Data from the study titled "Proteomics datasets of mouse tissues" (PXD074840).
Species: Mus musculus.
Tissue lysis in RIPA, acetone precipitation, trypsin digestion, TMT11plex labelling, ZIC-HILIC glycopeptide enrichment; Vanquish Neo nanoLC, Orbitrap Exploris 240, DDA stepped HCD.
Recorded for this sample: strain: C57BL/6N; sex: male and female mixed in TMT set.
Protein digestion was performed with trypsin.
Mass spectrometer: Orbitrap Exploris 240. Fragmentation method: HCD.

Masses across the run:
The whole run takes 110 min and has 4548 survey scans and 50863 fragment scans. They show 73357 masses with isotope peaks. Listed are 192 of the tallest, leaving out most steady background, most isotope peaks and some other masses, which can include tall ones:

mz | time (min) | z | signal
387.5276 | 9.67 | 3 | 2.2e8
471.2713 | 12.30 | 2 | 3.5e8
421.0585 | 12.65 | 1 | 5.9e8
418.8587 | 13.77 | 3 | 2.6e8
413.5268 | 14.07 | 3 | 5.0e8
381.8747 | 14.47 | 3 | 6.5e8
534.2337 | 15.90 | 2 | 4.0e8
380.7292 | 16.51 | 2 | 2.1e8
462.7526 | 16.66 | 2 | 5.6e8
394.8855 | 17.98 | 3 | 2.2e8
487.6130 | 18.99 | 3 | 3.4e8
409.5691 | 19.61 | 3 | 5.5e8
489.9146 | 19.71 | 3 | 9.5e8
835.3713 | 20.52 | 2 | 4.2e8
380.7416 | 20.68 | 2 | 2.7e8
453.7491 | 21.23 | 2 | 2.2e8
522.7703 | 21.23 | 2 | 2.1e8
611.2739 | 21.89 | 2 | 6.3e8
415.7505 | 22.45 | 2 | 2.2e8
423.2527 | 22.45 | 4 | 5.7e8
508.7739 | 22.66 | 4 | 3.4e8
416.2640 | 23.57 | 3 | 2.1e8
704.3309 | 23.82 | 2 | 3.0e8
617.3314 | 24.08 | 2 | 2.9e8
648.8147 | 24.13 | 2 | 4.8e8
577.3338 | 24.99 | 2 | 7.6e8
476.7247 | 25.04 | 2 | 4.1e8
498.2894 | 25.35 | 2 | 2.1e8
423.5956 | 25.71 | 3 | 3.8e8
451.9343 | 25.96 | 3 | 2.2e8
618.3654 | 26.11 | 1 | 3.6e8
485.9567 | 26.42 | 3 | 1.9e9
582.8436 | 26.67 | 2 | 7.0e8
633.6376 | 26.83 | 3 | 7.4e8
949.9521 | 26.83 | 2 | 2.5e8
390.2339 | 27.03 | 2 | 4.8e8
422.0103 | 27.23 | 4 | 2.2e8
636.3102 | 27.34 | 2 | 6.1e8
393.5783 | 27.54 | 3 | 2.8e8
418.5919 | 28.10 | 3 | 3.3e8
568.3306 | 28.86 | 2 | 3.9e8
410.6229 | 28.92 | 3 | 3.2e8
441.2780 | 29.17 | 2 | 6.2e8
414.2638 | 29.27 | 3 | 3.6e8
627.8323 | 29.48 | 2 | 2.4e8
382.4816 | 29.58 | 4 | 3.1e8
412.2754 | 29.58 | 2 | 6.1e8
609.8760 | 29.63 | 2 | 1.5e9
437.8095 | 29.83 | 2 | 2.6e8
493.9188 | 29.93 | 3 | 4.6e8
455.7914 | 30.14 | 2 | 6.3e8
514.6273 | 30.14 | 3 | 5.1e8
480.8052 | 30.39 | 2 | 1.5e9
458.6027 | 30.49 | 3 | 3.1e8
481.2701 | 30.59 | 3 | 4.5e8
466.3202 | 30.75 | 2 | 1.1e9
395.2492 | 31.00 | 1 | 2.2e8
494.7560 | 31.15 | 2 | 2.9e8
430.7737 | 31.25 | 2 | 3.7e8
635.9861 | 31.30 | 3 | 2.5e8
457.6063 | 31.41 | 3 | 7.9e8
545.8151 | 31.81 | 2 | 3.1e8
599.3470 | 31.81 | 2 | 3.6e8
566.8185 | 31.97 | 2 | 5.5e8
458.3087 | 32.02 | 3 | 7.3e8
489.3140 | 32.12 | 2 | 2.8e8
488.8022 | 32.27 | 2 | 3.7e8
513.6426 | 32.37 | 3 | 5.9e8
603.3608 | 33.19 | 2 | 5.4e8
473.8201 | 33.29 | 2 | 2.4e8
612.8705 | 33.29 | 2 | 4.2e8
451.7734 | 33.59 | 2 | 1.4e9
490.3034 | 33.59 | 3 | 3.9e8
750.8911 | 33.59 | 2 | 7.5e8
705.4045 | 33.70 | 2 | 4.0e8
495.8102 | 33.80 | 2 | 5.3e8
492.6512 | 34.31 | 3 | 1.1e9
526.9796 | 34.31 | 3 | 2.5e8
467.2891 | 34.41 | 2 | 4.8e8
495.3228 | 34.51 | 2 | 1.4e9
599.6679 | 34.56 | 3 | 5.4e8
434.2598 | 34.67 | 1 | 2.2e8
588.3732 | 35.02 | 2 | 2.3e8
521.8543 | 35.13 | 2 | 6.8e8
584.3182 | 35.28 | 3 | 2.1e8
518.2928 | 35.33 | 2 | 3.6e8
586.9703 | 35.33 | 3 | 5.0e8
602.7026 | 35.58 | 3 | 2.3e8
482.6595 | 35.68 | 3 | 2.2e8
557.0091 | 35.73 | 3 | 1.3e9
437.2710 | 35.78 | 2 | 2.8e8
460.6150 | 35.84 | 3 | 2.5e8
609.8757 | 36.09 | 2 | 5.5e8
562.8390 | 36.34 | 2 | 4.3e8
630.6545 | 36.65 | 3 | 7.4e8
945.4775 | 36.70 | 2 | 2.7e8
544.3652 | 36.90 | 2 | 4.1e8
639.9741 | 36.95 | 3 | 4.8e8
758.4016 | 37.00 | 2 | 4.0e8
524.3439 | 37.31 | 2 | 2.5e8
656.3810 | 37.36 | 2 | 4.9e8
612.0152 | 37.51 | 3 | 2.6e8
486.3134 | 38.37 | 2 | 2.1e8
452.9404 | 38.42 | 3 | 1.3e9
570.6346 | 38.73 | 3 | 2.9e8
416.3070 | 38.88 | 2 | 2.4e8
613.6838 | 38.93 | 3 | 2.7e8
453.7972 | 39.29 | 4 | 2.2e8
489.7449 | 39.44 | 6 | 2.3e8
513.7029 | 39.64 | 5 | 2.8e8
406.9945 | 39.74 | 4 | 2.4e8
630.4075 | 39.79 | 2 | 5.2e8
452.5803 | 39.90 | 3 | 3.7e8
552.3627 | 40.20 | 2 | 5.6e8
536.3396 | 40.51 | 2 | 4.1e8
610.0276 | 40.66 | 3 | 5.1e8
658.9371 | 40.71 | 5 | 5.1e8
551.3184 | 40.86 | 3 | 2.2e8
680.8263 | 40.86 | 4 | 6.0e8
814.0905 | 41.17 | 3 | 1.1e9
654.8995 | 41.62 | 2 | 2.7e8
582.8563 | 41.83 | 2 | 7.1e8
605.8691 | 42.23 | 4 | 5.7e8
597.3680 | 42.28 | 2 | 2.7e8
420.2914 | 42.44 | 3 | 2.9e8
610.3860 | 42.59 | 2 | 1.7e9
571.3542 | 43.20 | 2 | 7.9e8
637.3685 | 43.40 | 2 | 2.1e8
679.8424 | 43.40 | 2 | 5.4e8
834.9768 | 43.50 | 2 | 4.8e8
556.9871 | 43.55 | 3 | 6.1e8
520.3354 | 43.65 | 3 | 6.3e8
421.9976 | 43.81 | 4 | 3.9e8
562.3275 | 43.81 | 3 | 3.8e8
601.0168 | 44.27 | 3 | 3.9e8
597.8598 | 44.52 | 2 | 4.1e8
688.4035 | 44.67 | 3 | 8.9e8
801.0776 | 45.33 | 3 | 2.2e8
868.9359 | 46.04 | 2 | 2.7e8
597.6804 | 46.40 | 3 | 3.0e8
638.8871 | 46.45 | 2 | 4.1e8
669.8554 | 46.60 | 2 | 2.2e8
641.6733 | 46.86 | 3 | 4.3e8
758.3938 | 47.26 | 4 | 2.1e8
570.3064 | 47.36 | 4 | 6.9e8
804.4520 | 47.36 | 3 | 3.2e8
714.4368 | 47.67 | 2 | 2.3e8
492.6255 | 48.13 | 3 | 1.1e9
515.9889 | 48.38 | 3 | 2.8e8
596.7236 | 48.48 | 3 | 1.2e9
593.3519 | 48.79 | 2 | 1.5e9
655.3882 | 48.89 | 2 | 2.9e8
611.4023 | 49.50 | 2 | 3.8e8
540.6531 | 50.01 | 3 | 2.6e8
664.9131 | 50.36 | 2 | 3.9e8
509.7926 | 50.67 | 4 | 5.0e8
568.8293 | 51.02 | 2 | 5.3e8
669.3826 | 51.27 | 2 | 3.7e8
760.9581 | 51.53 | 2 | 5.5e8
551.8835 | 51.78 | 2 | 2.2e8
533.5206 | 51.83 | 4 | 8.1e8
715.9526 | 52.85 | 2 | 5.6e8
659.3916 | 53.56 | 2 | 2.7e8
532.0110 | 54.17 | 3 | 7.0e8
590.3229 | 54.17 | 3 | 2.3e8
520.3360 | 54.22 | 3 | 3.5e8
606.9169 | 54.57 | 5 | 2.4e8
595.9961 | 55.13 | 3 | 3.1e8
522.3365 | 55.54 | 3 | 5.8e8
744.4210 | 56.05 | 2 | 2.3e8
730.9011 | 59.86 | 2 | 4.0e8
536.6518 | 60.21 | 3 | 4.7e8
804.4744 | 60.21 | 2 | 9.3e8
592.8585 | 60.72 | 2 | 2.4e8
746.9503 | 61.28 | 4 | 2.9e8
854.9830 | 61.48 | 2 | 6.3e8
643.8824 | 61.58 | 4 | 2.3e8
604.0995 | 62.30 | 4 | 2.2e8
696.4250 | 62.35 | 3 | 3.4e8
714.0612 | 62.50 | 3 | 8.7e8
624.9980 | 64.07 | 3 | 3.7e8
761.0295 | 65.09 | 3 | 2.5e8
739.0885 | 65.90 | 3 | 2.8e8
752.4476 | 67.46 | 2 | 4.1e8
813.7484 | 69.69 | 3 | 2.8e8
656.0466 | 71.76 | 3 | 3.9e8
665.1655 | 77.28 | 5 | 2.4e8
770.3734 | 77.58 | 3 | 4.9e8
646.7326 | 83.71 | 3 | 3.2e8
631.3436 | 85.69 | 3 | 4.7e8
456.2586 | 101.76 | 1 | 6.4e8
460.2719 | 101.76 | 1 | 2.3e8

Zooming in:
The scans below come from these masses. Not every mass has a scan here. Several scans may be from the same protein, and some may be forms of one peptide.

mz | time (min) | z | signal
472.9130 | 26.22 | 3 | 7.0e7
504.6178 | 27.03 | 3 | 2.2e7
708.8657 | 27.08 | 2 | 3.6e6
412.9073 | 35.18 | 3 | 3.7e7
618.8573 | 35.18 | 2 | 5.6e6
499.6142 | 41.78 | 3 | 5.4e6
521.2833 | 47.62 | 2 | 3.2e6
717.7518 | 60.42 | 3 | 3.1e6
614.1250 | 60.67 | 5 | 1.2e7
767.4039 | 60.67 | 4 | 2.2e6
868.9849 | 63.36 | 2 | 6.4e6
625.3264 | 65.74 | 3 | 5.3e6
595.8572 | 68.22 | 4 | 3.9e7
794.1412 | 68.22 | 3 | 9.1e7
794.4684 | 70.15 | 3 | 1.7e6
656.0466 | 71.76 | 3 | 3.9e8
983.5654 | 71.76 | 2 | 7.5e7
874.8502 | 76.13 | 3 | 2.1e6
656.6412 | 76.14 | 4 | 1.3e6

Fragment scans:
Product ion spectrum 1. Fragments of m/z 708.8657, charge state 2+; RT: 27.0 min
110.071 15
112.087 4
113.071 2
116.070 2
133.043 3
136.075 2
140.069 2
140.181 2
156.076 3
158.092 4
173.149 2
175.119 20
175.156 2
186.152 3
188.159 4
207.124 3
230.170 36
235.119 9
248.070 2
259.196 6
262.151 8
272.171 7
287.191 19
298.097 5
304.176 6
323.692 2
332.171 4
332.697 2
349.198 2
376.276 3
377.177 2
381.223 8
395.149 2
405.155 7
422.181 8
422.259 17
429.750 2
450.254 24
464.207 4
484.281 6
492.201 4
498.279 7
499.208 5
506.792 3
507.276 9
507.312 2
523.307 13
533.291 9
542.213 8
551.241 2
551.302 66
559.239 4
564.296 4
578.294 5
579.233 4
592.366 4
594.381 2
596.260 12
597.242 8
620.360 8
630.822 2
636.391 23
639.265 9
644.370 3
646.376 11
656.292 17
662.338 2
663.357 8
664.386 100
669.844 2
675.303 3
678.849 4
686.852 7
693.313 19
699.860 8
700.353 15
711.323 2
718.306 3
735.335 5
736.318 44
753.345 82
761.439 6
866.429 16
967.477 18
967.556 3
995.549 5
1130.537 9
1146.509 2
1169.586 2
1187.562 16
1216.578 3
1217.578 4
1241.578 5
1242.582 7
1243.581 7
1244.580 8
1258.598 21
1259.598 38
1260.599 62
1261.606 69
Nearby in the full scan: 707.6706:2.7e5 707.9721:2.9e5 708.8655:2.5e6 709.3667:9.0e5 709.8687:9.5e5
What each peak is: 175.119 y1 +R, 262.151 y2 +S, 422.181 y3 +C(+57.02), 559.239 y4 +H, 656.292 y5 +P, 753.345 y6 +P, 377.177 y6²⁺, 866.429 y7 +L, 967.477 y8 +T, 1130.537 y9 +Y, 287.191 b1 +(+229.16)-G, 450.254 b2 +Y, 551.302 b3 +T, 664.386 b4 +L, 761.439 b5 +P, 995.549 b7 +PH, 498.279 b7²⁺, 578.294 b8²⁺ +C(+57.02), 158.092 y1-NH3, 405.155 y3-NH3, 542.213 y4-NH3, 639.265 y5-NH3, 735.335 y6-H2O, 736.318 y6-NH3, 533.291 b3-H2O, 646.376 b4-H2O, 259.196 a1, 422.259 a2, 523.307 a3, 636.391 a4, 967.556 a7, 699.860 precursor-H2O²⁺, 700.353 precursor-NH3²⁺, 207.124 internal PH-CO, 235.119 internal PH, 248.070 internal C(+57.02)S, 298.097 internal HC(+57.02), 332.171 internal PPH, 395.149 internal PHC(+57.02), 492.201 internal PPHC(+57.02), 579.233 internal PPHC(+57.02)S, 110.071 Imm-H, 112.087 Imm-R-NH3, 133.043 Imm-C(cam), 136.075 Imm-Y, 230.170 whole tag
Putative peptide: (+229.16)-GYTLPPHC(+57.02)SR
P(correct): 99%
Also possible: -
From: Creatine kinase M-type (Ckm, P07310)

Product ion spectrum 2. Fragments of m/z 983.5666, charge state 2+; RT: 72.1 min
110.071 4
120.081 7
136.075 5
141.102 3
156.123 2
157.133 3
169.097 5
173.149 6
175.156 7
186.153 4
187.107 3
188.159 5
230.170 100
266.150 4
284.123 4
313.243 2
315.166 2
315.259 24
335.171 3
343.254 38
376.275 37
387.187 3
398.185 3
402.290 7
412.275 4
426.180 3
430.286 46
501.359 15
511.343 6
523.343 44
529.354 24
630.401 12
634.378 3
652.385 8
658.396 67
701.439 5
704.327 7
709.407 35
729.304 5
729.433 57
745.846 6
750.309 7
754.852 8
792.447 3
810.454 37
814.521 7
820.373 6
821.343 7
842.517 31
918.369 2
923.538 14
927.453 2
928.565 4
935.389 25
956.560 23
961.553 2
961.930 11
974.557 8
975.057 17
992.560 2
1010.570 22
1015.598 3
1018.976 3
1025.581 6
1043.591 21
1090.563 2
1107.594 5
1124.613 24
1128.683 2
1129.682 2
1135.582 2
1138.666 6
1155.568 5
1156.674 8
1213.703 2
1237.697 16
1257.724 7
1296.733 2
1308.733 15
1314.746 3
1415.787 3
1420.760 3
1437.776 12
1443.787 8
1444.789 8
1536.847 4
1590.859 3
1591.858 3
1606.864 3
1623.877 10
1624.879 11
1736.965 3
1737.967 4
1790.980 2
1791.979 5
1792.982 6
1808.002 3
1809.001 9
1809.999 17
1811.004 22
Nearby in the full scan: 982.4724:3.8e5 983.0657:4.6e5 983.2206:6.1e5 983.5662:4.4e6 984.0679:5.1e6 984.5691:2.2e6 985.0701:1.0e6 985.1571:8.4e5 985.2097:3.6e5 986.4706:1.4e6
What each peak is: 376.275 y1 +K(+229.16), 523.343 y2 +F, 652.385 y3 +E, 709.407 y4 +G, 810.454 y5 +T, 923.538 y6 +L, 1010.570 y7 +S, 1124.613 y8 +N, 1237.697 y9 +L, 1308.733 y10 +A, 1437.776 y11 +E, 1536.847 y12 +V, 1623.877 y13 +S, 343.254 b1 +(+229.16)-L, 430.286 b2 +S, 529.354 b3 +V, 658.396 b4 +E, 729.433 b5 +A, 842.517 b6 +L, 956.560 b7 +N, 1043.591 b8 +S, 1156.674 b9 +L, 1257.724 b10 +T, 1314.746 b11 +G, 1443.787 b12 +E, 1590.859 b13 +F, 634.378 y3-H2O, 792.447 y5-H2O, 992.560 y7-H2O, 1107.594 y8-NH3, 1420.760 y11-NH3, 412.275 b2-H2O, 511.343 b3-H2O, 1025.581 b8-H2O, 1138.666 b9-H2O, 1296.733 b11-H2O, 315.259 a1, 402.290 a2, 501.359 a3, 630.401 a4, 701.439 a5, 814.521 a6, 928.565 a7, 1015.598 a8, 1128.683 a9, 1415.787 a12, 974.557 precursor-H2O²⁺, 975.057 precursor-NH3²⁺, 169.097 internal SV-H2O, 187.107 internal SV, 315.166 internal LNS, 387.187 internal SVEA, 120.081 Imm-F, 230.170 whole tag, 1129.682 a9 iso1, 1444.789 b12 iso1, 1591.858 b13 iso1, 1624.879 y13 iso1
Putative peptide: (+229.16)-LSVEALNSLTGEFK(+229.16)
P(correct): 99%
Also possible: -
From: Creatine kinase M-type (Ckm, P07310)

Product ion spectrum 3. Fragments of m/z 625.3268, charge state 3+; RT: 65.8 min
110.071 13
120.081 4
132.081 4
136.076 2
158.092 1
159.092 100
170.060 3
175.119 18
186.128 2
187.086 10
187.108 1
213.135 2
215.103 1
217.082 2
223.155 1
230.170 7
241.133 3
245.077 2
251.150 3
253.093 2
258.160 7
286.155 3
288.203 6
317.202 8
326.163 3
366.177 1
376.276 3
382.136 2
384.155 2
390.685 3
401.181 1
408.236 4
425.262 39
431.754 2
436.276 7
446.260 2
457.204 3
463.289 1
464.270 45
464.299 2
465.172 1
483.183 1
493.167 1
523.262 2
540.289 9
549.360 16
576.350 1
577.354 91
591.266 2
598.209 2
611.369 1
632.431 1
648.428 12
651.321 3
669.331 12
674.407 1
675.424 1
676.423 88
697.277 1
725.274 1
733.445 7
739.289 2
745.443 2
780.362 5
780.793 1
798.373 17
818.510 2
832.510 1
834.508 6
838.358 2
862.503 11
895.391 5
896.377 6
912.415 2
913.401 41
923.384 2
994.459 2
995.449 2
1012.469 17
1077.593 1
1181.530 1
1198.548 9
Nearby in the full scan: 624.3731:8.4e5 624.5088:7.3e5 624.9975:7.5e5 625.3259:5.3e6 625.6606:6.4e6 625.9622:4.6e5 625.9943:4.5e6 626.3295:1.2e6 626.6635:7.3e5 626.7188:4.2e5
What each peak is: 175.119 y1 +R, 288.203 y2 +L, 425.262 y3 +H, 213.135 y3²⁺, 540.289 y4 +D, 669.331 y5 +E, 798.373 y6 +E, 913.401 y7 +N(+0.98), 457.204 y7²⁺, 1012.469 y8 +V, 1198.548 y9 +W, 317.202 b1 +(+229.16)-S, 464.270 b2 +F, 577.354 b3 +L, 676.423 b4 +V, 862.503 b5 +W, 158.092 y1-NH3, 408.236 y3-NH3, 523.262 y4-NH3, 651.321 y5-H2O, 326.163 y5-H2O²⁺, 780.362 y6-H2O, 390.685 y6-H2O²⁺, 895.391 y7-H2O, 896.377 y7-NH3, 994.459 y8-H2O, 995.449 y8-NH3, 1181.530 y9-NH3, 591.266 y9-NH3²⁺, 446.260 b2-H2O, 436.276 a2, 549.360 a3, 648.428 a4, 834.508 a5, 187.108 internal VN(+0.98)-CO, 215.103 internal VN(+0.98), 217.082 internal N(+0.98)E-CO, 223.155 internal HL-CO, 245.077 internal N(+0.98)E, 251.150 internal HL, 253.093 internal DH, 258.160 internal VW-CO, 286.155 internal VW, 366.177 internal DHL, 382.136 internal EDH, 401.181 internal WVN(+0.98), 110.071 Imm-H, 120.081 Imm-F, 159.092 Imm-W, 230.170 whole tag
Putative peptide: (+229.16)-SFLVWVN(+0.98)EEDHLR
P(correct): 99%
Also possible: -
From: Creatine kinase M-type (Ckm, P07310)

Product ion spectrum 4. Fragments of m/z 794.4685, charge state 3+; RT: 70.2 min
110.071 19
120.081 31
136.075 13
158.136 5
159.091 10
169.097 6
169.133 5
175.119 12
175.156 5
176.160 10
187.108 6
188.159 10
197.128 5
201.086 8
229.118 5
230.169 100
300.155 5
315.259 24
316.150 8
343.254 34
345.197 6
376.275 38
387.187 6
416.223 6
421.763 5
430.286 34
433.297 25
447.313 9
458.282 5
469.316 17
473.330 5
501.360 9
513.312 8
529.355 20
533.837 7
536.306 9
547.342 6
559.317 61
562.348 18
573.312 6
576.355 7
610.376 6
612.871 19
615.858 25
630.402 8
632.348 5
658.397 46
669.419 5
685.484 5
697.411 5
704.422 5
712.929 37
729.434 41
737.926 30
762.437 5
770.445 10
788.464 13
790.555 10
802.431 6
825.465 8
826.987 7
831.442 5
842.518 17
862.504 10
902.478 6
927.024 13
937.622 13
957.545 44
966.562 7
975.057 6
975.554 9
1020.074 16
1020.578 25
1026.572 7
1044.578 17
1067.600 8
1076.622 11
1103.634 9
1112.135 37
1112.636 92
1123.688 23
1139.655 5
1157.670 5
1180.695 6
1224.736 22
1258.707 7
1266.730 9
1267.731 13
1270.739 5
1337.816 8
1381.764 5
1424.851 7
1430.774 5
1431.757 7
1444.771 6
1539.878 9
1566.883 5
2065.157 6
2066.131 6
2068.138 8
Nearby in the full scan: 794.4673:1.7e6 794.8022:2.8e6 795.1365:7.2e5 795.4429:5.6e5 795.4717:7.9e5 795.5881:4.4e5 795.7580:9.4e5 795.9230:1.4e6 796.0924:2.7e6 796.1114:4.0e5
Against scan 2, the neutral mass is about 415.27 Da heavier. Shared peaks include that scan's b1, b2, b3, b4, b5, b6 and y1. Moved by the same mass: scan 2's y8 to 1539.878 (y10 here).
What each peak is: 376.275 y1 +K(+229.16), 433.297 y2 +G, 790.555 y3 +K(+229.16), 937.622 y4 +F, 469.316 y4²⁺, 533.837 y5²⁺ +E, 1123.688 y6 +G, 562.348 y6²⁺, 1224.736 y7 +T, 612.871 y7²⁺, 1337.816 y8 +L, 669.419 y8²⁺, 1424.851 y9 +S, 712.929 y9²⁺, 1539.878 y10 +N(+0.98), 770.445 y10²⁺, 826.987 y11²⁺ +L, 862.504 y12²⁺ +A, 927.024 y13²⁺ +E, 1020.074 y15²⁺ +SV, 343.254 b1 +(+229.16)-L, 430.286 b2 +S, 529.355 b3 +V, 658.397 b4 +E, 729.434 b5 +A, 842.518 b6 +L, 957.545 b7 +N(+0.98), 1044.578 b8 +S, 1157.670 b9 +L, 1258.707 b10 +T, 1444.771 b12 +GE, 975.057 b14²⁺ +FK(+229.16), 704.422 y9-NH3²⁺, 1026.572 b8-H2O, 1139.655 b9-H2O, 315.259 a1, 501.360 a3, 630.402 a4, 788.464 precursor-H2O³⁺, 169.097 internal SV-H2O, 187.108 internal SV, 201.086 internal EA, 229.118 internal VE, 300.155 internal VEA, 316.150 internal SVE, 387.187 internal SVEA, 120.081 Imm-F, 230.169 whole tag, 975.554 b14²⁺ iso1, 1020.578 y15²⁺ iso1
Putative peptide: (+229.16)-LSVEALN(+0.98)SLTGEFK(+229.16)GK(+229.16)
P(correct): 99%
Also possible: -
From: Creatine kinase M-type (Ckm, P07310)

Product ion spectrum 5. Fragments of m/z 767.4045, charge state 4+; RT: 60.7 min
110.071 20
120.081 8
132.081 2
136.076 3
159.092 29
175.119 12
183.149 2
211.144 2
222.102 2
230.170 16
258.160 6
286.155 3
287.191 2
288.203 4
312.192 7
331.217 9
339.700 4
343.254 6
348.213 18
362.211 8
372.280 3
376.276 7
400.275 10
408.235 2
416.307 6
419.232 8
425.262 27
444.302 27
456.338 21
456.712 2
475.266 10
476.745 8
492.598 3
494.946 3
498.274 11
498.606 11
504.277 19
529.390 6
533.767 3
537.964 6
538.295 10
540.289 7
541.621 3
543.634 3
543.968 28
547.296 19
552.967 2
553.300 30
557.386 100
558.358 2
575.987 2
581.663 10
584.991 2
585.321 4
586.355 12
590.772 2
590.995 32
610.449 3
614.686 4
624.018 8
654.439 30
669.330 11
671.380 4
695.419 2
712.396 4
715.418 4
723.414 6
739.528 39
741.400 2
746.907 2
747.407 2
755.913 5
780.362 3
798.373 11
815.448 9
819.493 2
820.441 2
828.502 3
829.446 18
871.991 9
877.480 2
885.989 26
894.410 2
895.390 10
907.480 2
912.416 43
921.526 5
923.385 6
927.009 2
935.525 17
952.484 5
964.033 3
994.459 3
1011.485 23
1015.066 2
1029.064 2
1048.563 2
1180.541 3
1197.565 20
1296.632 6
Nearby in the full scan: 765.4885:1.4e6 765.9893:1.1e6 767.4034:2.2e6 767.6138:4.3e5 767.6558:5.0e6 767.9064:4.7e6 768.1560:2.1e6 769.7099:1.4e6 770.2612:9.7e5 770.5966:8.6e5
Compared with scan 3, this peptide measures about 1192.63 Da heavier. Shared peaks include scan 3's y1, y2, y3, y4, y5 and y6.
What each peak is: 175.119 y1 +R, 288.203 y2 +L, 425.262 y3 +H, 540.289 y4 +D, 669.330 y5 +E, 798.373 y6 +E, 912.416 y7 +N, 456.712 y7²⁺, 1011.485 y8 +V, 1197.565 y9 +W, 1296.632 y10 +V, 287.191 b1 +(+229.16)-G, 400.275 b2 +I, 586.355 b3 +W, 723.414 b4 +H, 362.211 b4²⁺, 419.232 b5²⁺ +N, 952.484 b6 +D, 476.745 b6²⁺, 533.767 b7²⁺ +N, 712.396 b8²⁺ +K(+229.16), 475.266 b8³⁺, 755.913 b9²⁺ +S, 504.277 b9³⁺, 829.446 b10²⁺ +F, 553.300 b10³⁺, 885.989 b11²⁺ +L, 590.995 b11³⁺, 935.525 b12²⁺ +V, 624.018 b12³⁺, 408.235 y3-NH3, 780.362 y6-H2O, 894.410 y7-H2O, 895.390 y7-NH3, 994.459 y8-NH3, 1180.541 y9-NH3, 590.772 y9-NH3²⁺, 746.907 b9-H2O²⁺, 877.480 b11-NH3²⁺, 927.009 b12-NH3²⁺, 372.280 a2, 558.358 a3, 695.419 a4, 258.160 internal VW-CO, 286.155 internal VW, 110.071 Imm-H, 120.081 Imm-F, 159.092 Imm-W, 230.170 whole tag, 747.407 b9-H2O²⁺ iso1
Putative peptide: (+229.16)-GIWHNDNK(+229.16)SFLVWVNEEDHLR
P(correct): 99%
Also possible: -
From: Creatine kinase M-type (Ckm, P07310)

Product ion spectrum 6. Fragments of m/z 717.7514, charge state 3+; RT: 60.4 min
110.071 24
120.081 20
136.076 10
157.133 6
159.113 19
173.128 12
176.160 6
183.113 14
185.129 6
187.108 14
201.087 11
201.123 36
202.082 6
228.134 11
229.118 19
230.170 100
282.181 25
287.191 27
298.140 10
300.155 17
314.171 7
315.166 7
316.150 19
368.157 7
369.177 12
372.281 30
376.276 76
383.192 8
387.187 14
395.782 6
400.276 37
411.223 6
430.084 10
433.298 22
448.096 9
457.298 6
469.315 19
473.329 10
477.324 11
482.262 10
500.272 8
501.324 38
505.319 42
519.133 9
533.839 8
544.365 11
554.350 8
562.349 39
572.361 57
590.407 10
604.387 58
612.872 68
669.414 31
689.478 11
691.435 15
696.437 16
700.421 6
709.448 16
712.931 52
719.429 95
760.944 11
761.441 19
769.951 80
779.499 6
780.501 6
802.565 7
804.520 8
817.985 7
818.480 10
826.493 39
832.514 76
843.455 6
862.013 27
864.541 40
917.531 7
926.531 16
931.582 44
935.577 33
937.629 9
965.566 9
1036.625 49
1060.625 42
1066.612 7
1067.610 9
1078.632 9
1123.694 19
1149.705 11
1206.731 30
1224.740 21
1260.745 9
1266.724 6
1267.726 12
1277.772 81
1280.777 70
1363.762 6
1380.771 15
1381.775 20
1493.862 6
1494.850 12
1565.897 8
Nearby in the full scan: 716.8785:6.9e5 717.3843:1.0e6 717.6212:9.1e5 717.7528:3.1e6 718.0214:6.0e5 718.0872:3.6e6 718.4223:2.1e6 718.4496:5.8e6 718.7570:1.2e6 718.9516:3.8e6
Relative to scan 4, this peptide measures about 230.15 Da lighter. The peaks in common include that scan's y4²⁺, y5²⁺, y6, y6²⁺, y7, y7²⁺, y8²⁺ and y9²⁺.
What each peak is: 376.276 y1 +K(+229.16), 433.298 y2 +G, 395.782 y3²⁺ +K(+229.16), 937.629 y4 +F, 469.315 y4²⁺, 533.839 y5²⁺ +E, 1123.694 y6 +G, 562.349 y6²⁺, 1224.740 y7 +T, 612.872 y7²⁺, 669.414 y8²⁺ +L, 712.931 y9²⁺ +S, 769.951 y10²⁺ +N, 826.493 y11²⁺ +L, 862.013 y12²⁺ +A, 926.531 y13²⁺ +E, 201.123 b2 +LS, 500.272 b5 +VEA, 1206.731 y7-H2O, 760.944 y10-H2O²⁺, 761.441 y10-NH3²⁺, 817.985 y11-NH3²⁺, 917.531 y13-H2O²⁺, 183.113 b2-H2O, 282.181 b3-H2O, 411.223 b4-H2O, 482.262 b5-H2O, 173.128 a2, 298.140 internal SVE-H2O, 300.155 internal VEA, 314.171 internal EAL, 315.166 internal LNS, 316.150 internal SVE, 387.187 internal SVEA, 120.081 Imm-F, 230.170 whole tag, 818.480 y11-NH3²⁺ iso1
Putative peptide: LSVEALNSLTGEFK(+229.16)GK(+229.16)
P(correct): 99%
Also possible: -
From: Creatine kinase M-type (Ckm, P07310)

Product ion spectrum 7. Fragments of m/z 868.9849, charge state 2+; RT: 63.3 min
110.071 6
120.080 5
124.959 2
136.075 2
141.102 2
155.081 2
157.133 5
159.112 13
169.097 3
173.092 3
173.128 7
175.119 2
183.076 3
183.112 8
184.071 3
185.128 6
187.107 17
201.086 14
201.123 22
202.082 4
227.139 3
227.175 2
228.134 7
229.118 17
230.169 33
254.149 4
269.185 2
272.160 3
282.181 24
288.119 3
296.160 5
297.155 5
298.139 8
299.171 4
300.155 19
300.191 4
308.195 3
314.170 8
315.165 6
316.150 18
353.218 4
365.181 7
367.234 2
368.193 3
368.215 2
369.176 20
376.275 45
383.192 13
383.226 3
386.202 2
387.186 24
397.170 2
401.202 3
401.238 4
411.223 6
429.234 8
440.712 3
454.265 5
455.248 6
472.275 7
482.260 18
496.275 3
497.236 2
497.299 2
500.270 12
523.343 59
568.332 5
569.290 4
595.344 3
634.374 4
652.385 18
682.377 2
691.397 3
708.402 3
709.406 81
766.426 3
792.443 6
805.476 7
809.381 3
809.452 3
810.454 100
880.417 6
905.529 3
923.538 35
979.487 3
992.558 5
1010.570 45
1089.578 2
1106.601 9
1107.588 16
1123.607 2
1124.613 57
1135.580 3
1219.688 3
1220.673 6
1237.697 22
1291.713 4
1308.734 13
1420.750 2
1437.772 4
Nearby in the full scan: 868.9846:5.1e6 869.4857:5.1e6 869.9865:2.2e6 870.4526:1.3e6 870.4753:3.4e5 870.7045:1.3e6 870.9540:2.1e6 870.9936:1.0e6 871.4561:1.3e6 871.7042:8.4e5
Against scan 2, this peptide measures about 229.16 Da lighter. Recurring here: scan 2's y4, y5, y6, y7, y8, y9, y10 and y11. Moved by the same mass: that scan's b2 to 201.123, b3 to 300.191, b4 to 429.234, b5 to 500.270.
What each peak is: 376.275 y1 +K(+229.16), 523.343 y2 +F, 652.385 y3 +E, 709.406 y4 +G, 810.454 y5 +T, 923.538 y6 +L, 1010.570 y7 +S, 1124.613 y8 +N, 1237.697 y9 +L, 1308.734 y10 +A, 1437.772 y11 +E, 201.123 b2 +LS, 300.191 b3 +V, 429.234 b4 +E, 500.270 b5 +A, 634.374 y3-H2O, 691.397 y4-H2O, 792.443 y5-H2O, 905.529 y6-H2O, 992.558 y7-H2O, 1106.601 y8-H2O, 1107.588 y8-NH3, 1219.688 y9-H2O, 1220.673 y9-NH3, 1291.713 y10-NH3, 1420.750 y11-NH3, 183.112 b2-H2O, 282.181 b3-H2O, 411.223 b4-H2O, 482.260 b5-H2O, 595.344 b6-H2O, 173.128 a2, 401.238 a4, 472.275 a5, 157.133 internal AL-CO, 159.112 internal SV-CO, 169.097 internal SV-H2O, 173.092 internal EA-CO, 183.076 internal EA-H2O, 184.071 internal NS-H2O, 185.128 internal AL, 187.107 internal SV, 201.086 internal EA, 202.082 internal NS, 228.134 internal LN, 229.118 internal VE, 254.149 internal LTG-H2O, 272.160 internal LTG, 288.119 internal TGE, 296.160 internal EAL-H2O, 297.155 internal LNS-H2O, 298.139 internal SVE-H2O, 299.171 internal ALN, 300.155 internal VEA, 314.170 internal EAL, 315.165 internal LNS, 316.150 internal SVE, 386.202 internal ALNS, 387.186 internal SVEA, 401.202 internal LTGE, 120.080 Imm-F, 230.169 whole tag
Putative peptide: LSVEALNSLTGEFK(+229.16)
P(correct): 99%
Also possible: -
From: Creatine kinase M-type (Ckm, P07310)

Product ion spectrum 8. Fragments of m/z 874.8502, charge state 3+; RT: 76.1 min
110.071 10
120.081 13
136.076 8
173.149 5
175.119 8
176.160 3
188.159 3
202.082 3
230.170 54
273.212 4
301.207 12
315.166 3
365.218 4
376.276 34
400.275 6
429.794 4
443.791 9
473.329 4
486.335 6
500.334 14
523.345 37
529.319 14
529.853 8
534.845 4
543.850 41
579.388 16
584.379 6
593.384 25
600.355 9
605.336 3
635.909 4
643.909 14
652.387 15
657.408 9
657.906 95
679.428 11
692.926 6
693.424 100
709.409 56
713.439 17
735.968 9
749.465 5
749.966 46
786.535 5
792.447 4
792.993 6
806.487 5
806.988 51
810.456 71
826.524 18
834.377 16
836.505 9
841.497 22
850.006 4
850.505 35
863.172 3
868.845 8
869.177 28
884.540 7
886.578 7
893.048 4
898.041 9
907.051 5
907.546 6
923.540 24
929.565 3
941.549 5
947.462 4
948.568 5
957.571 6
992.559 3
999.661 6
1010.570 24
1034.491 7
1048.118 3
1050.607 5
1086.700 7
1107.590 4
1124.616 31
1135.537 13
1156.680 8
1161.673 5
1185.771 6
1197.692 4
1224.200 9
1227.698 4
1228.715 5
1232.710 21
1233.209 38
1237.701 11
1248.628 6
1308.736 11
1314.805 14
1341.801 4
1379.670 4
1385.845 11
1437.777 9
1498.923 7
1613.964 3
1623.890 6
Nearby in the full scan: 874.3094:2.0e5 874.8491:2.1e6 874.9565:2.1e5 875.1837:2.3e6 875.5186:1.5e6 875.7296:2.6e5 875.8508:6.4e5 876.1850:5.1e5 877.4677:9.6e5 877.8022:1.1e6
Relative to scan 2, the neutral mass is about 656.41 Da heavier. Recurring here: that scan's y5, y6, y7, y8, y9, y10, y11 and y13. Moved by the same mass: scan 2's b1 to 999.661 (b5 here), b2 to 1086.700 (b6 here), b3 to 1185.771 (b7 here), b4 to 1314.805 (b8 here), b5 to 1385.845 (b9 here).
What each peak is: 376.276 y1 +K(+229.16), 523.345 y2 +F, 652.387 y3 +E, 709.409 y4 +G, 810.456 y5 +T, 923.540 y6 +L, 1010.570 y7 +S, 1124.616 y8 +N, 1237.701 y9 +L, 1308.736 y10 +A, 1437.777 y11 +E, 1623.890 y13 +SV, 1161.673 y17²⁺, 301.207 b1 +(+229.16)-A, 400.275 b2 +V, 529.319 b3 +E, 886.578 b4 +K(+229.16), 443.791 b4²⁺, 999.661 b5 +L, 500.334 b5²⁺, 1086.700 b6 +S, 543.850 b6²⁺, 1185.771 b7 +V, 593.384 b7²⁺, 1314.805 b8 +E, 657.906 b8²⁺, 1385.845 b9 +A, 693.424 b9²⁺, 1498.923 b10 +L, 749.966 b10²⁺, 806.988 b11²⁺ +N, 850.505 b12²⁺ +S, 907.051 b13²⁺ +L, 957.571 b14²⁺ +T, 1050.607 b16²⁺ +GE, 792.447 y5-H2O, 992.559 y7-H2O, 1107.590 y8-NH3, 534.845 b6-H2O²⁺, 584.379 b7-H2O²⁺, 841.497 b12-H2O²⁺, 898.041 b13-H2O²⁺, 948.568 b14-H2O²⁺, 273.212 a1, 868.845 precursor-H2O³⁺, 869.177 precursor-NH3³⁺, 202.082 internal NS, 315.166 internal LNS, 120.081 Imm-F, 230.170 whole tag, 907.546 b13²⁺ iso1
Putative peptide: (+229.16)-AVEK(+229.16)LSVEALNSLTGEFK(+229.16)
P(correct): 99%
Also possible: -
From: Creatine kinase M-type (Ckm, P07310)

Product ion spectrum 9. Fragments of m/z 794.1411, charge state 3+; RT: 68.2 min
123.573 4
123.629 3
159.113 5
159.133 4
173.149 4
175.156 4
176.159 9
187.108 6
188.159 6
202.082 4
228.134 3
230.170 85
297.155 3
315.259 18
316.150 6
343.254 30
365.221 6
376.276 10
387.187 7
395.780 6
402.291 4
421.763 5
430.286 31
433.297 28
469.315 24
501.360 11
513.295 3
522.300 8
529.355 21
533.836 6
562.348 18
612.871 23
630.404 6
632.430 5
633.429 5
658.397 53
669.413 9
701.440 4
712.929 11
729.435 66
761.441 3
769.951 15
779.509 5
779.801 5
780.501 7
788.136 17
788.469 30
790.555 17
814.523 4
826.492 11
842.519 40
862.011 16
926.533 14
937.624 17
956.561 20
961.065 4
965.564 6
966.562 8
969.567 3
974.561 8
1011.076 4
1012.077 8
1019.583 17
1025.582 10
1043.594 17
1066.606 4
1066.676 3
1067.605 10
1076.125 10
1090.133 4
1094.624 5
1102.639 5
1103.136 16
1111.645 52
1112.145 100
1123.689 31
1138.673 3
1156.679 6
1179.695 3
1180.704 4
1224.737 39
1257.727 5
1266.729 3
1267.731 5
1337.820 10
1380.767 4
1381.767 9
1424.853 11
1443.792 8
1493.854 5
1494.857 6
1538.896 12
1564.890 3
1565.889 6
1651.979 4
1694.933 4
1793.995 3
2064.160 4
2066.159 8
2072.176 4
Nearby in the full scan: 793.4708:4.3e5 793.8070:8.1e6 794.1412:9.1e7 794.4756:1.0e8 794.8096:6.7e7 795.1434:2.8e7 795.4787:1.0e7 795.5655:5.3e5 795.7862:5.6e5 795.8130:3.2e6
Relative to scan 6, the neutral mass is about 229.17 Da heavier. Recurring here: that scan's y7, y7²⁺, y8²⁺, y9²⁺, y10²⁺, y11²⁺, y12²⁺ and y13²⁺. Moved by the same mass: scan 6's b2 to 430.286, b5 to 729.435.
What each peak is: 376.276 y1 +K(+229.16), 433.297 y2 +G, 790.555 y3 +K(+229.16), 395.780 y3²⁺, 937.624 y4 +F, 469.315 y4²⁺, 1066.676 y5 +E, 533.836 y5²⁺, 1123.689 y6 +G, 562.348 y6²⁺, 1224.737 y7 +T, 612.871 y7²⁺, 1337.820 y8 +L, 669.413 y8²⁺, 1424.853 y9 +S, 712.929 y9²⁺, 1538.896 y10 +N, 769.951 y10²⁺, 1651.979 y11 +L, 826.492 y11²⁺, 862.011 y12²⁺ +A, 926.533 y13²⁺ +E, 1019.583 y15²⁺ +SV, 343.254 b1 +(+229.16)-L, 430.286 b2 +S, 529.355 b3 +V, 658.397 b4 +E, 729.435 b5 +A, 842.519 b6 +L, 956.561 b7 +N, 1043.594 b8 +S, 1156.679 b9 +L, 1257.727 b10 +T, 1443.792 b12 +GE, 974.561 b14²⁺ +FK(+229.16), 761.441 y10-NH3²⁺, 1011.076 y15-NH3²⁺, 1025.582 b8-H2O, 1138.673 b9-H2O, 965.564 b14-H2O²⁺, 315.259 a1, 402.291 a2, 501.360 a3, 630.404 a4, 701.440 a5, 814.523 a6, 788.136 precursor-H2O³⁺, 788.469 precursor-NH3³⁺, 159.113 internal SV-CO, 187.108 internal SV, 202.082 internal NS, 228.134 internal LN, 316.150 internal SVE, 387.187 internal SVEA, 230.170 whole tag
Putative peptide: (+229.16)-LSVEALNSLTGEFK(+229.16)GK(+229.16)
P(correct): 99%
Also possible: -
From: Creatine kinase M-type (Ckm, P07310)

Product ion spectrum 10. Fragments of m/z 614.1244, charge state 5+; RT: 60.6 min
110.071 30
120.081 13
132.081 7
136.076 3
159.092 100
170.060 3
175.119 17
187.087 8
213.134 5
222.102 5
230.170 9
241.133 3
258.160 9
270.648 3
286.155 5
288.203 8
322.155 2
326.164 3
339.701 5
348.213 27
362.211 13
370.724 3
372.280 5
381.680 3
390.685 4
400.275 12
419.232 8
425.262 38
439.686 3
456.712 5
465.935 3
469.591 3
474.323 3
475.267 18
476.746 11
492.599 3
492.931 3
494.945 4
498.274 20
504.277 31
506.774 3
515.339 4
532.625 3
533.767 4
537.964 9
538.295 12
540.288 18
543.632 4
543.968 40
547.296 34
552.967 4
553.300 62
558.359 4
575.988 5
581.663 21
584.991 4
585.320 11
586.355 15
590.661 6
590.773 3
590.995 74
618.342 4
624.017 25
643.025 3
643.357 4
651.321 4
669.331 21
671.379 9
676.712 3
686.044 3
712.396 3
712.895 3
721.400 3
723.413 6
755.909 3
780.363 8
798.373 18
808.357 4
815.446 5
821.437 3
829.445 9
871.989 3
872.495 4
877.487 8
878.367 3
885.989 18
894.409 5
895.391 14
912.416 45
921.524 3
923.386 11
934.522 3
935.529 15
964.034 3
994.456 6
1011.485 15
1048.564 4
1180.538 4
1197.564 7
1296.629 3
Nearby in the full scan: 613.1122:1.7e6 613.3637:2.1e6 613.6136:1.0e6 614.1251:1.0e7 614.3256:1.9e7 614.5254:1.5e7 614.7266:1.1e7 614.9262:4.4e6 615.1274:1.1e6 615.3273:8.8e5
The same neutral mass as scan 5, in a different charge state and at about the same time. The peaks in common include scan 5's y4, y5, y6, y7, y7²⁺, y8, y9 and y10.
What each peak is: 175.119 y1 +R, 288.203 y2 +L, 425.262 y3 +H, 213.134 y3²⁺, 540.288 y4 +D, 270.648 y4²⁺, 669.331 y5 +E, 798.373 y6 +E, 912.416 y7 +N, 456.712 y7²⁺, 1011.485 y8 +V, 1197.564 y9 +W, 1296.629 y10 +V, 400.275 b2 +(+229.16)-GI, 586.355 b3 +W, 723.413 b4 +H, 362.211 b4²⁺, 419.232 b5²⁺ +N, 476.746 b6²⁺ +D, 533.767 b7²⁺ +N, 712.396 b8²⁺ +K(+229.16), 475.267 b8³⁺, 755.909 b9²⁺ +S, 504.277 b9³⁺, 829.445 b10²⁺ +F, 553.300 b10³⁺, 885.989 b11²⁺ +L, 590.995 b11³⁺, 935.529 b12²⁺ +V, 624.017 b12³⁺, 686.044 b13³⁺ +W, 651.321 y5-H2O, 326.164 y5-H2O²⁺, 780.363 y6-H2O, 390.685 y6-H2O²⁺, 894.409 y7-H2O, 895.391 y7-NH3, 994.456 y8-NH3, 1180.538 y9-NH3, 590.773 y9-NH3²⁺, 372.280 a2, 558.359 a3, 258.160 internal VW-CO, 286.155 internal VW, 110.071 Imm-H, 120.081 Imm-F, 159.092 Imm-W, 230.170 whole tag, 712.895 b8²⁺ iso1
Putative peptide: (+229.16)-GIWHNDNK(+229.16)SFLVWVNEEDHLR
P(correct): 99%
Also possible: -
From: Creatine kinase M-type (Ckm, P07310)

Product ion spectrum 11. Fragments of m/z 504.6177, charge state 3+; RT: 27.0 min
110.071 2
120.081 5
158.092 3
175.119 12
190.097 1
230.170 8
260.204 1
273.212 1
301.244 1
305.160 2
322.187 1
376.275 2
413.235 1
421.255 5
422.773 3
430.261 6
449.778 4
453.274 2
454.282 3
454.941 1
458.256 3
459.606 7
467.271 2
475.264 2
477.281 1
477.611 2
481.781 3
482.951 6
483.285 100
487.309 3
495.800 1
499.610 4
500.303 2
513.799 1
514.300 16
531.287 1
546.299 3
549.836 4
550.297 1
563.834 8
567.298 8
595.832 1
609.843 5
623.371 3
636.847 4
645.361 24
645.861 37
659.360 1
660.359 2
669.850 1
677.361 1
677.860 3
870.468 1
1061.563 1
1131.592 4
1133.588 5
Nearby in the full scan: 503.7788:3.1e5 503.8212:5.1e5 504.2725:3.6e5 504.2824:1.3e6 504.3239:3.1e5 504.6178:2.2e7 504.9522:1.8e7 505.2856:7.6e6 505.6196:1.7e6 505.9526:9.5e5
What each peak is: 175.119 y1 +R, 322.187 y2 +F, 421.255 y3 +V, 550.297 y4 +E, 454.282 y5²⁺ +K(+229.16), 458.256 b3 +(+229.16)-GGN, 481.781 b5²⁺ +M(+15.99)K(+229.16), 546.299 b6²⁺ +E, 595.832 b7²⁺ +V, 158.092 y1-NH3, 305.160 y2-NH3, 660.359 b8-H2O²⁺, 430.261 a3, 483.285 precursor-CH4SO³⁺, 120.081 Imm-F, 230.170 whole tag
Putative peptide: (+229.16)-GGNM(+15.99)K(+229.16)EVFR
P(correct): 90%
Also possible: -
From: Creatine kinase M-type (Ckm, P07310)

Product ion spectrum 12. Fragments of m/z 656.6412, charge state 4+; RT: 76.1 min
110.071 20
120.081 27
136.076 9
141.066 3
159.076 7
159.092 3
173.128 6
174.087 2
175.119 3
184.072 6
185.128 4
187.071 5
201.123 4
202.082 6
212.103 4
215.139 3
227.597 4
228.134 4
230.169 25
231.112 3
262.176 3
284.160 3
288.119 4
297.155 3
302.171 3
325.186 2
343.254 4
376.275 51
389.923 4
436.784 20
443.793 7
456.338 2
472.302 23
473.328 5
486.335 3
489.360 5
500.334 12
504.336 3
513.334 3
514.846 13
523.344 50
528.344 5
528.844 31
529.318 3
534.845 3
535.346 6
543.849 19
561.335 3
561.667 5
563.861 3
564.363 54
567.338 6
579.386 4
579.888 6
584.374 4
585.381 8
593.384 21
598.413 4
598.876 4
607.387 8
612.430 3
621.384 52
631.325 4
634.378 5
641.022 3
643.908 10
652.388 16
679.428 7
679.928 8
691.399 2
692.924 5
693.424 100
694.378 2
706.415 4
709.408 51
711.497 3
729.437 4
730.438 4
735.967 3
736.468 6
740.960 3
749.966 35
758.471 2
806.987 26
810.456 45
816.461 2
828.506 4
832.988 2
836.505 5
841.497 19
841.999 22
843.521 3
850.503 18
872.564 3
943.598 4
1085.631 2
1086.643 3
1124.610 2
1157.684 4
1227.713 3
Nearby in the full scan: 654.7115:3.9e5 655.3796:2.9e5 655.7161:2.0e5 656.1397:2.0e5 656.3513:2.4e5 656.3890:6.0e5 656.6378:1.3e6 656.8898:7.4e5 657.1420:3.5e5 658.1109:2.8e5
What each peak is: 376.275 y1 +K(+229.16), 523.344 y2 +F, 262.176 y2²⁺, 652.388 y3 +E, 709.408 y4 +G, 810.456 y5 +T, 1124.610 y8 +NSL, 529.318 b3 +(+229.16)-AVE, 443.793 b4²⁺ +K(+229.16), 500.334 b5²⁺ +L, 543.849 b6²⁺ +S, 593.384 b7²⁺ +V, 693.424 b9²⁺ +EA, 749.966 b10²⁺ +L, 806.987 b11²⁺ +N, 850.503 b12²⁺ +S, 634.378 y3-H2O, 691.399 y4-H2O, 534.845 b6-H2O²⁺, 584.374 b7-H2O²⁺, 740.960 b10-H2O²⁺, 841.497 b12-H2O²⁺, 141.066 internal TG-H2O, 159.076 internal TG, 173.128 internal LS-CO, 174.087 internal NS-CO, 184.072 internal NS-H2O, 185.128 internal AL, 187.071 internal GE, 201.123 internal LS, 202.082 internal NS, 215.139 internal LT, 228.134 internal LN, 284.160 internal SLT-H2O, 288.119 internal TGE, 302.171 internal SLT, 120.081 Imm-F, 230.169 whole tag, 535.346 b6-H2O²⁺ iso1, 841.999 b12-H2O²⁺ iso1
Putative peptide: (+229.16)-AVEK(+229.16)LSVEALNSLTGEFK(+229.16) as its M+1 isotope
P(correct): 99%
Also possible: -
From: Creatine kinase M-type (Ckm, P07310)

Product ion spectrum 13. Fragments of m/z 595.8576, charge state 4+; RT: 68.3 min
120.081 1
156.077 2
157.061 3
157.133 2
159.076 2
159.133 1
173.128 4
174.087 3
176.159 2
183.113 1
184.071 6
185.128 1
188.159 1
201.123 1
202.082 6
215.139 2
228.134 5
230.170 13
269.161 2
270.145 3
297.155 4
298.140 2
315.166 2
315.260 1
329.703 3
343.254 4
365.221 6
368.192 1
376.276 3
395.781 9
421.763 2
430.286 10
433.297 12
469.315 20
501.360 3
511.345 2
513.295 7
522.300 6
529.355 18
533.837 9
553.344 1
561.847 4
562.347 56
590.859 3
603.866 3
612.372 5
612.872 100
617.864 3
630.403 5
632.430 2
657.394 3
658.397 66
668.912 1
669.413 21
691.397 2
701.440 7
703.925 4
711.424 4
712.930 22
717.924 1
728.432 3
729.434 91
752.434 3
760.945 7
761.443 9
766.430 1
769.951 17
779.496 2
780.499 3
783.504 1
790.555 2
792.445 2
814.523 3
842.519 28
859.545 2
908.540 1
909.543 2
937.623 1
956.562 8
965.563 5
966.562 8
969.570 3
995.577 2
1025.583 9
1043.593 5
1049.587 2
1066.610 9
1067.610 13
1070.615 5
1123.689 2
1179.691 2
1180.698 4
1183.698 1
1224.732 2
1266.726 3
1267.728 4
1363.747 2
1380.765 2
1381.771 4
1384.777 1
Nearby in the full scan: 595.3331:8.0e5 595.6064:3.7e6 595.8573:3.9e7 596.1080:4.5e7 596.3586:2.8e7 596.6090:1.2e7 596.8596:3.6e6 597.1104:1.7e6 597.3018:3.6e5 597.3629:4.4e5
The same neutral mass as scan 9, in a different charge state and at about the same time. The peaks in common include scan 9's y5²⁺, y6, y6²⁺, y7, y7²⁺, y8²⁺, y9²⁺ and y10²⁺.
What each peak is: 376.276 y1 +K(+229.16), 433.297 y2 +G, 790.555 y3 +K(+229.16), 395.781 y3²⁺, 937.623 y4 +F, 469.315 y4²⁺, 533.837 y5²⁺ +E, 1123.689 y6 +G, 562.347 y6²⁺, 1224.732 y7 +T, 612.872 y7²⁺, 669.413 y8²⁺ +L, 712.930 y9²⁺ +S, 769.951 y10²⁺ +N, 343.254 b1 +(+229.16)-L, 430.286 b2 +S, 529.355 b3 +V, 658.397 b4 +E, 729.434 b5 +A, 842.519 b6 +L, 956.562 b7 +N, 1043.593 b8 +S, 553.344 y6-H2O²⁺, 603.866 y7-H2O²⁺, 703.925 y9-H2O²⁺, 760.945 y10-H2O²⁺, 761.443 y10-NH3²⁺, 511.345 b3-H2O, 711.424 b5-H2O, 1025.583 b8-H2O, 965.563 b14-H2O²⁺, 315.260 a1, 501.360 a3, 630.403 a4, 701.440 a5, 814.523 a6, 157.133 internal AL-CO, 159.076 internal TG, 173.128 internal SL-CO, 174.087 internal NS-CO, 183.113 internal SL-H2O, 184.071 internal NS-H2O, 185.128 internal AL, 201.123 internal SL, 202.082 internal NS, 215.139 internal LT, 228.134 internal LN, 297.155 internal LNS-H2O, 315.166 internal LNS, 691.397 internal GEFK(+229.16), 120.081 Imm-F, 230.170 whole tag
Putative peptide: (+229.16)-LSVEALNSLTGEFK(+229.16)GK(+229.16)
P(correct): 99%
Also possible: -
From: Creatine kinase M-type (Ckm, P07310)

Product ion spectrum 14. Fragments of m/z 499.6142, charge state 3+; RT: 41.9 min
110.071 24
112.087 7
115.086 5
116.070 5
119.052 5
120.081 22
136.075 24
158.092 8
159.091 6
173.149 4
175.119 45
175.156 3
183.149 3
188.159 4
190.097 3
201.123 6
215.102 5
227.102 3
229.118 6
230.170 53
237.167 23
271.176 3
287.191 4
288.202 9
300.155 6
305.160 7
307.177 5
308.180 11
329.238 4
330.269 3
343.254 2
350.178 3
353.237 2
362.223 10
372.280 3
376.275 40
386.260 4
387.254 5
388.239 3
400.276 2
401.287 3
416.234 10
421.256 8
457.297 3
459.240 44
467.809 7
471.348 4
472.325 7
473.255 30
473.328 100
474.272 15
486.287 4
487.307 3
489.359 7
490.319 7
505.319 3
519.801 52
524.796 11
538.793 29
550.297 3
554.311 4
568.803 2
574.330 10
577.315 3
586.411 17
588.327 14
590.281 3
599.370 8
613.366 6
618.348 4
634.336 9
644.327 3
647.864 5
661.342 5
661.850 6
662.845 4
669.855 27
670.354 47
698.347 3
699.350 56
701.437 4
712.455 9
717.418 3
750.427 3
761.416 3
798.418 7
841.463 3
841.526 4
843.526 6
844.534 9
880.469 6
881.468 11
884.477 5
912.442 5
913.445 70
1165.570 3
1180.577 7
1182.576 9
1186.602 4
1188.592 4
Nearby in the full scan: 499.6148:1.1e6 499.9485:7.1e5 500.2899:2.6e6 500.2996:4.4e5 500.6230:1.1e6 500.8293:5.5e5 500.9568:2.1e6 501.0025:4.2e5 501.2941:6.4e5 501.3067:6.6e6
Relative to scan 11, this peptide measures about 15.01 Da lighter. Shared peaks include scan 11's y1, y3 and y4. Shifted by that mass, divided by the ion's charge: that scan's b5²⁺ to 474.272, b6²⁺ to 538.793, b7²⁺ to 588.327.
What each peak is: 175.119 y1 +R, 421.256 y3 +VF, 550.297 y4 +E, 519.801 y6²⁺ +MK(+229.16), 577.315 y7²⁺ +N(+0.98), 287.191 b1 +(+229.16)-G, 459.240 b3 +GN(+0.98), 590.281 b4 +M, 474.272 b5²⁺ +K(+229.16), 538.793 b6²⁺ +E, 588.327 b7²⁺ +V, 158.092 y1-NH3, 305.160 y2-NH3, 568.803 y7-NH3²⁺, 618.348 internal MK(+229.16)E, 717.418 internal MK(+229.16)EV, 112.087 Imm-R-NH3, 120.081 Imm-F, 230.170 whole tag
Putative peptide: (+229.16)-GGN(+0.98)MK(+229.16)EVFR
P(correct): 99%
Also possible: -
From: Creatine kinase M-type (Ckm, P07310)

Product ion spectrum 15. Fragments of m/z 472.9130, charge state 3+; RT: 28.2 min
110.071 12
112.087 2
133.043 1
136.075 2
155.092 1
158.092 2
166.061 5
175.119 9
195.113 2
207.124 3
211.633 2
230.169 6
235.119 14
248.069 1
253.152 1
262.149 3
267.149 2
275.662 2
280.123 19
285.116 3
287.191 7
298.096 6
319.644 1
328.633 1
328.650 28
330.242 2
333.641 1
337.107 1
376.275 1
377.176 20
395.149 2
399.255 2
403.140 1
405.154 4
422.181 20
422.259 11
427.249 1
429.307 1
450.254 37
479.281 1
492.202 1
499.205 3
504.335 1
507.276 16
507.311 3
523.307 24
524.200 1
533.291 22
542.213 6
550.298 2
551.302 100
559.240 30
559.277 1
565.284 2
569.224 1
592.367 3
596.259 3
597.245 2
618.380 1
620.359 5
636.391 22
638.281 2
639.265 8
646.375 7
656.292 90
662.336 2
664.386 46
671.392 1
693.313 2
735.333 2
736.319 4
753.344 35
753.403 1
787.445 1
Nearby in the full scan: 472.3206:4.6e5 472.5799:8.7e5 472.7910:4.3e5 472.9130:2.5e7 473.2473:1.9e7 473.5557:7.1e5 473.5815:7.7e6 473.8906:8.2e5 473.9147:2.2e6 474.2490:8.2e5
The same neutral mass as scan 1, in a different charge state. Shared peaks include scan 1's b4, y1, y2, y3, y4, y5, y6 and y6²⁺.
What each peak is: 175.119 y1 +R, 262.149 y2 +S, 422.181 y3 +C(+57.02), 559.240 y4 +H, 280.123 y4²⁺, 656.292 y5 +P, 328.650 y5²⁺, 753.344 y6 +P, 377.176 y6²⁺, 287.191 b1 +(+229.16)-G, 450.254 b2 +Y, 551.302 b3 +T, 664.386 b4 +L, 158.092 y1-NH3, 405.154 y3-NH3, 542.213 y4-NH3, 638.281 y5-H2O, 639.265 y5-NH3, 319.644 y5-H2O²⁺, 735.333 y6-H2O, 736.319 y6-NH3, 533.291 b3-H2O, 646.375 b4-H2O, 422.259 a2, 523.307 a3, 636.391 a4, 195.113 internal PP, 207.124 internal PH-CO, 235.119 internal PH, 248.069 internal C(+57.02)S, 298.096 internal HC(+57.02), 395.149 internal PHC(+57.02), 492.202 internal PPHC(+57.02), 110.071 Imm-H, 112.087 Imm-R-NH3, 133.043 Imm-C(cam), 136.075 Imm-Y, 230.169 whole tag
Putative peptide: (+229.16)-GYTLPPHC(+57.02)SR
P(correct): 99%
Also possible: -
From: Creatine kinase M-type (Ckm, P07310)

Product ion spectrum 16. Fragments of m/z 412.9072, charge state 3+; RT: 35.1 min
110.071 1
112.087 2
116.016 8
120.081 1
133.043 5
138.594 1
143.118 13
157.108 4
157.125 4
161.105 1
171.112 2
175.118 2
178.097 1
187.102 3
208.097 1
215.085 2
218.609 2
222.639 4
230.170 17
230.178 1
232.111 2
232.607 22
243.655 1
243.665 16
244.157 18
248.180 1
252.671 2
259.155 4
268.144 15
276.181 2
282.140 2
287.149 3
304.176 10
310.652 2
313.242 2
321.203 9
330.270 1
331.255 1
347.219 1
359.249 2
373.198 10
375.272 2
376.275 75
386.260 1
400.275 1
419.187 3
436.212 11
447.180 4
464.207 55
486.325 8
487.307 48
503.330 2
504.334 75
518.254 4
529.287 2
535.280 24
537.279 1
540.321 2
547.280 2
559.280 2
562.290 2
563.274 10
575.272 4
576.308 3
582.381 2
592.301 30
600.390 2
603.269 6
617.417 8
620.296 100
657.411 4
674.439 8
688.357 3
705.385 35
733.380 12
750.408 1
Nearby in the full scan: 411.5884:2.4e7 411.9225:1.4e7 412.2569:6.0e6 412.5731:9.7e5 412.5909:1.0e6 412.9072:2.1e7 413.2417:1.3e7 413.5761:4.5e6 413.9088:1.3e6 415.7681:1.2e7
What each peak is: 376.275 y1 +K(+229.16), 504.334 y2 +Q, 252.671 y2²⁺, 617.417 y3 +L, 674.439 y4 +G, 304.176 b2 +RF, 464.207 b3 +C(+57.02), 232.607 b3²⁺, 563.274 b4 +V, 282.140 b4²⁺, 620.296 b5 +G, 310.652 b5²⁺, 733.380 b6 +L, 359.249 y1-NH3, 486.325 y2-H2O, 487.307 y2-NH3, 244.157 y2-NH3²⁺, 600.390 y3-NH3, 657.411 y4-NH3, 287.149 b2-NH3, 447.180 b3-NH3, 603.269 b5-NH3, 276.181 a2, 436.212 a3, 535.280 a4, 592.301 a5, 705.385 a6, 143.118 internal GL-CO, 171.112 internal GL, 112.087 Imm-R-NH3, 120.081 Imm-F, 133.043 Imm-C(cam), 230.170 whole tag
Putative peptide: RFC(+57.02)VGLQK(+229.16)
P(correct): 99%
Also possible: -
From: Creatine kinase M-type (Ckm, P07310)

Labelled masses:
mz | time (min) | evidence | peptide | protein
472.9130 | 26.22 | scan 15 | (+229.16)-GYTLPPHC(+57.02)SR | Ckm
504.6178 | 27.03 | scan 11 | (+229.16)-GGNM(+15.99)K(+229.16)EVFR | Ckm
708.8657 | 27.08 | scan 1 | (+229.16)-GYTLPPHC(+57.02)SR | Ckm
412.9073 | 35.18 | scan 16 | RFC(+57.02)VGLQK(+229.16) | Ckm
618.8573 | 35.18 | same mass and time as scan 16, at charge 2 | RFC(+57.02)VGLQK(+229.16) | Ckm
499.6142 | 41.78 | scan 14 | (+229.16)-GGN(+0.98)MK(+229.16)EVFR | Ckm
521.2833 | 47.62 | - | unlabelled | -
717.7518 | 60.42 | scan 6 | LSVEALNSLTGEFK(+229.16)GK(+229.16) | Ckm
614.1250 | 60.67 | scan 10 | (+229.16)-GIWHNDNK(+229.16)SFLVWVNEEDHLR | Ckm
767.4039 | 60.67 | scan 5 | (+229.16)-GIWHNDNK(+229.16)SFLVWVNEEDHLR | Ckm
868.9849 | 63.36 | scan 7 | LSVEALNSLTGEFK(+229.16) | Ckm
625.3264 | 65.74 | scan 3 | (+229.16)-SFLVWVN(+0.98)EEDHLR | Ckm
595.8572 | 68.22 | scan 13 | (+229.16)-LSVEALNSLTGEFK(+229.16)GK(+229.16) | Ckm
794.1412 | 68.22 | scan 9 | (+229.16)-LSVEALNSLTGEFK(+229.16)GK(+229.16) | Ckm
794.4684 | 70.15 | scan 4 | (+229.16)-LSVEALN(+0.98)SLTGEFK(+229.16)GK(+229.16) | Ckm
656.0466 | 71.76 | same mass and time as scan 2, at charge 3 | (+229.16)-LSVEALNSLTGEFK(+229.16) | Ckm
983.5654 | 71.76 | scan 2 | (+229.16)-LSVEALNSLTGEFK(+229.16) | Ckm
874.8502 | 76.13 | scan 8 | (+229.16)-AVEK(+229.16)LSVEALNSLTGEFK(+229.16) | Ckm
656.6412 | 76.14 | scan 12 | (+229.16)-AVEK(+229.16)LSVEALNSLTGEFK(+229.16) as its M+1 isotope | Ckm

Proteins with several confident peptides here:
- Scans 1, 2, 3, 4, 5, 6, 7, 8, 9, 10, 11, 12, 13, 14, 15 and 16: 8 peptides of Creatine kinase M-type (Ckm, P07310). These scans cover residues 139-148, 153-172, 216-236 and 243-259 of its 381 residues.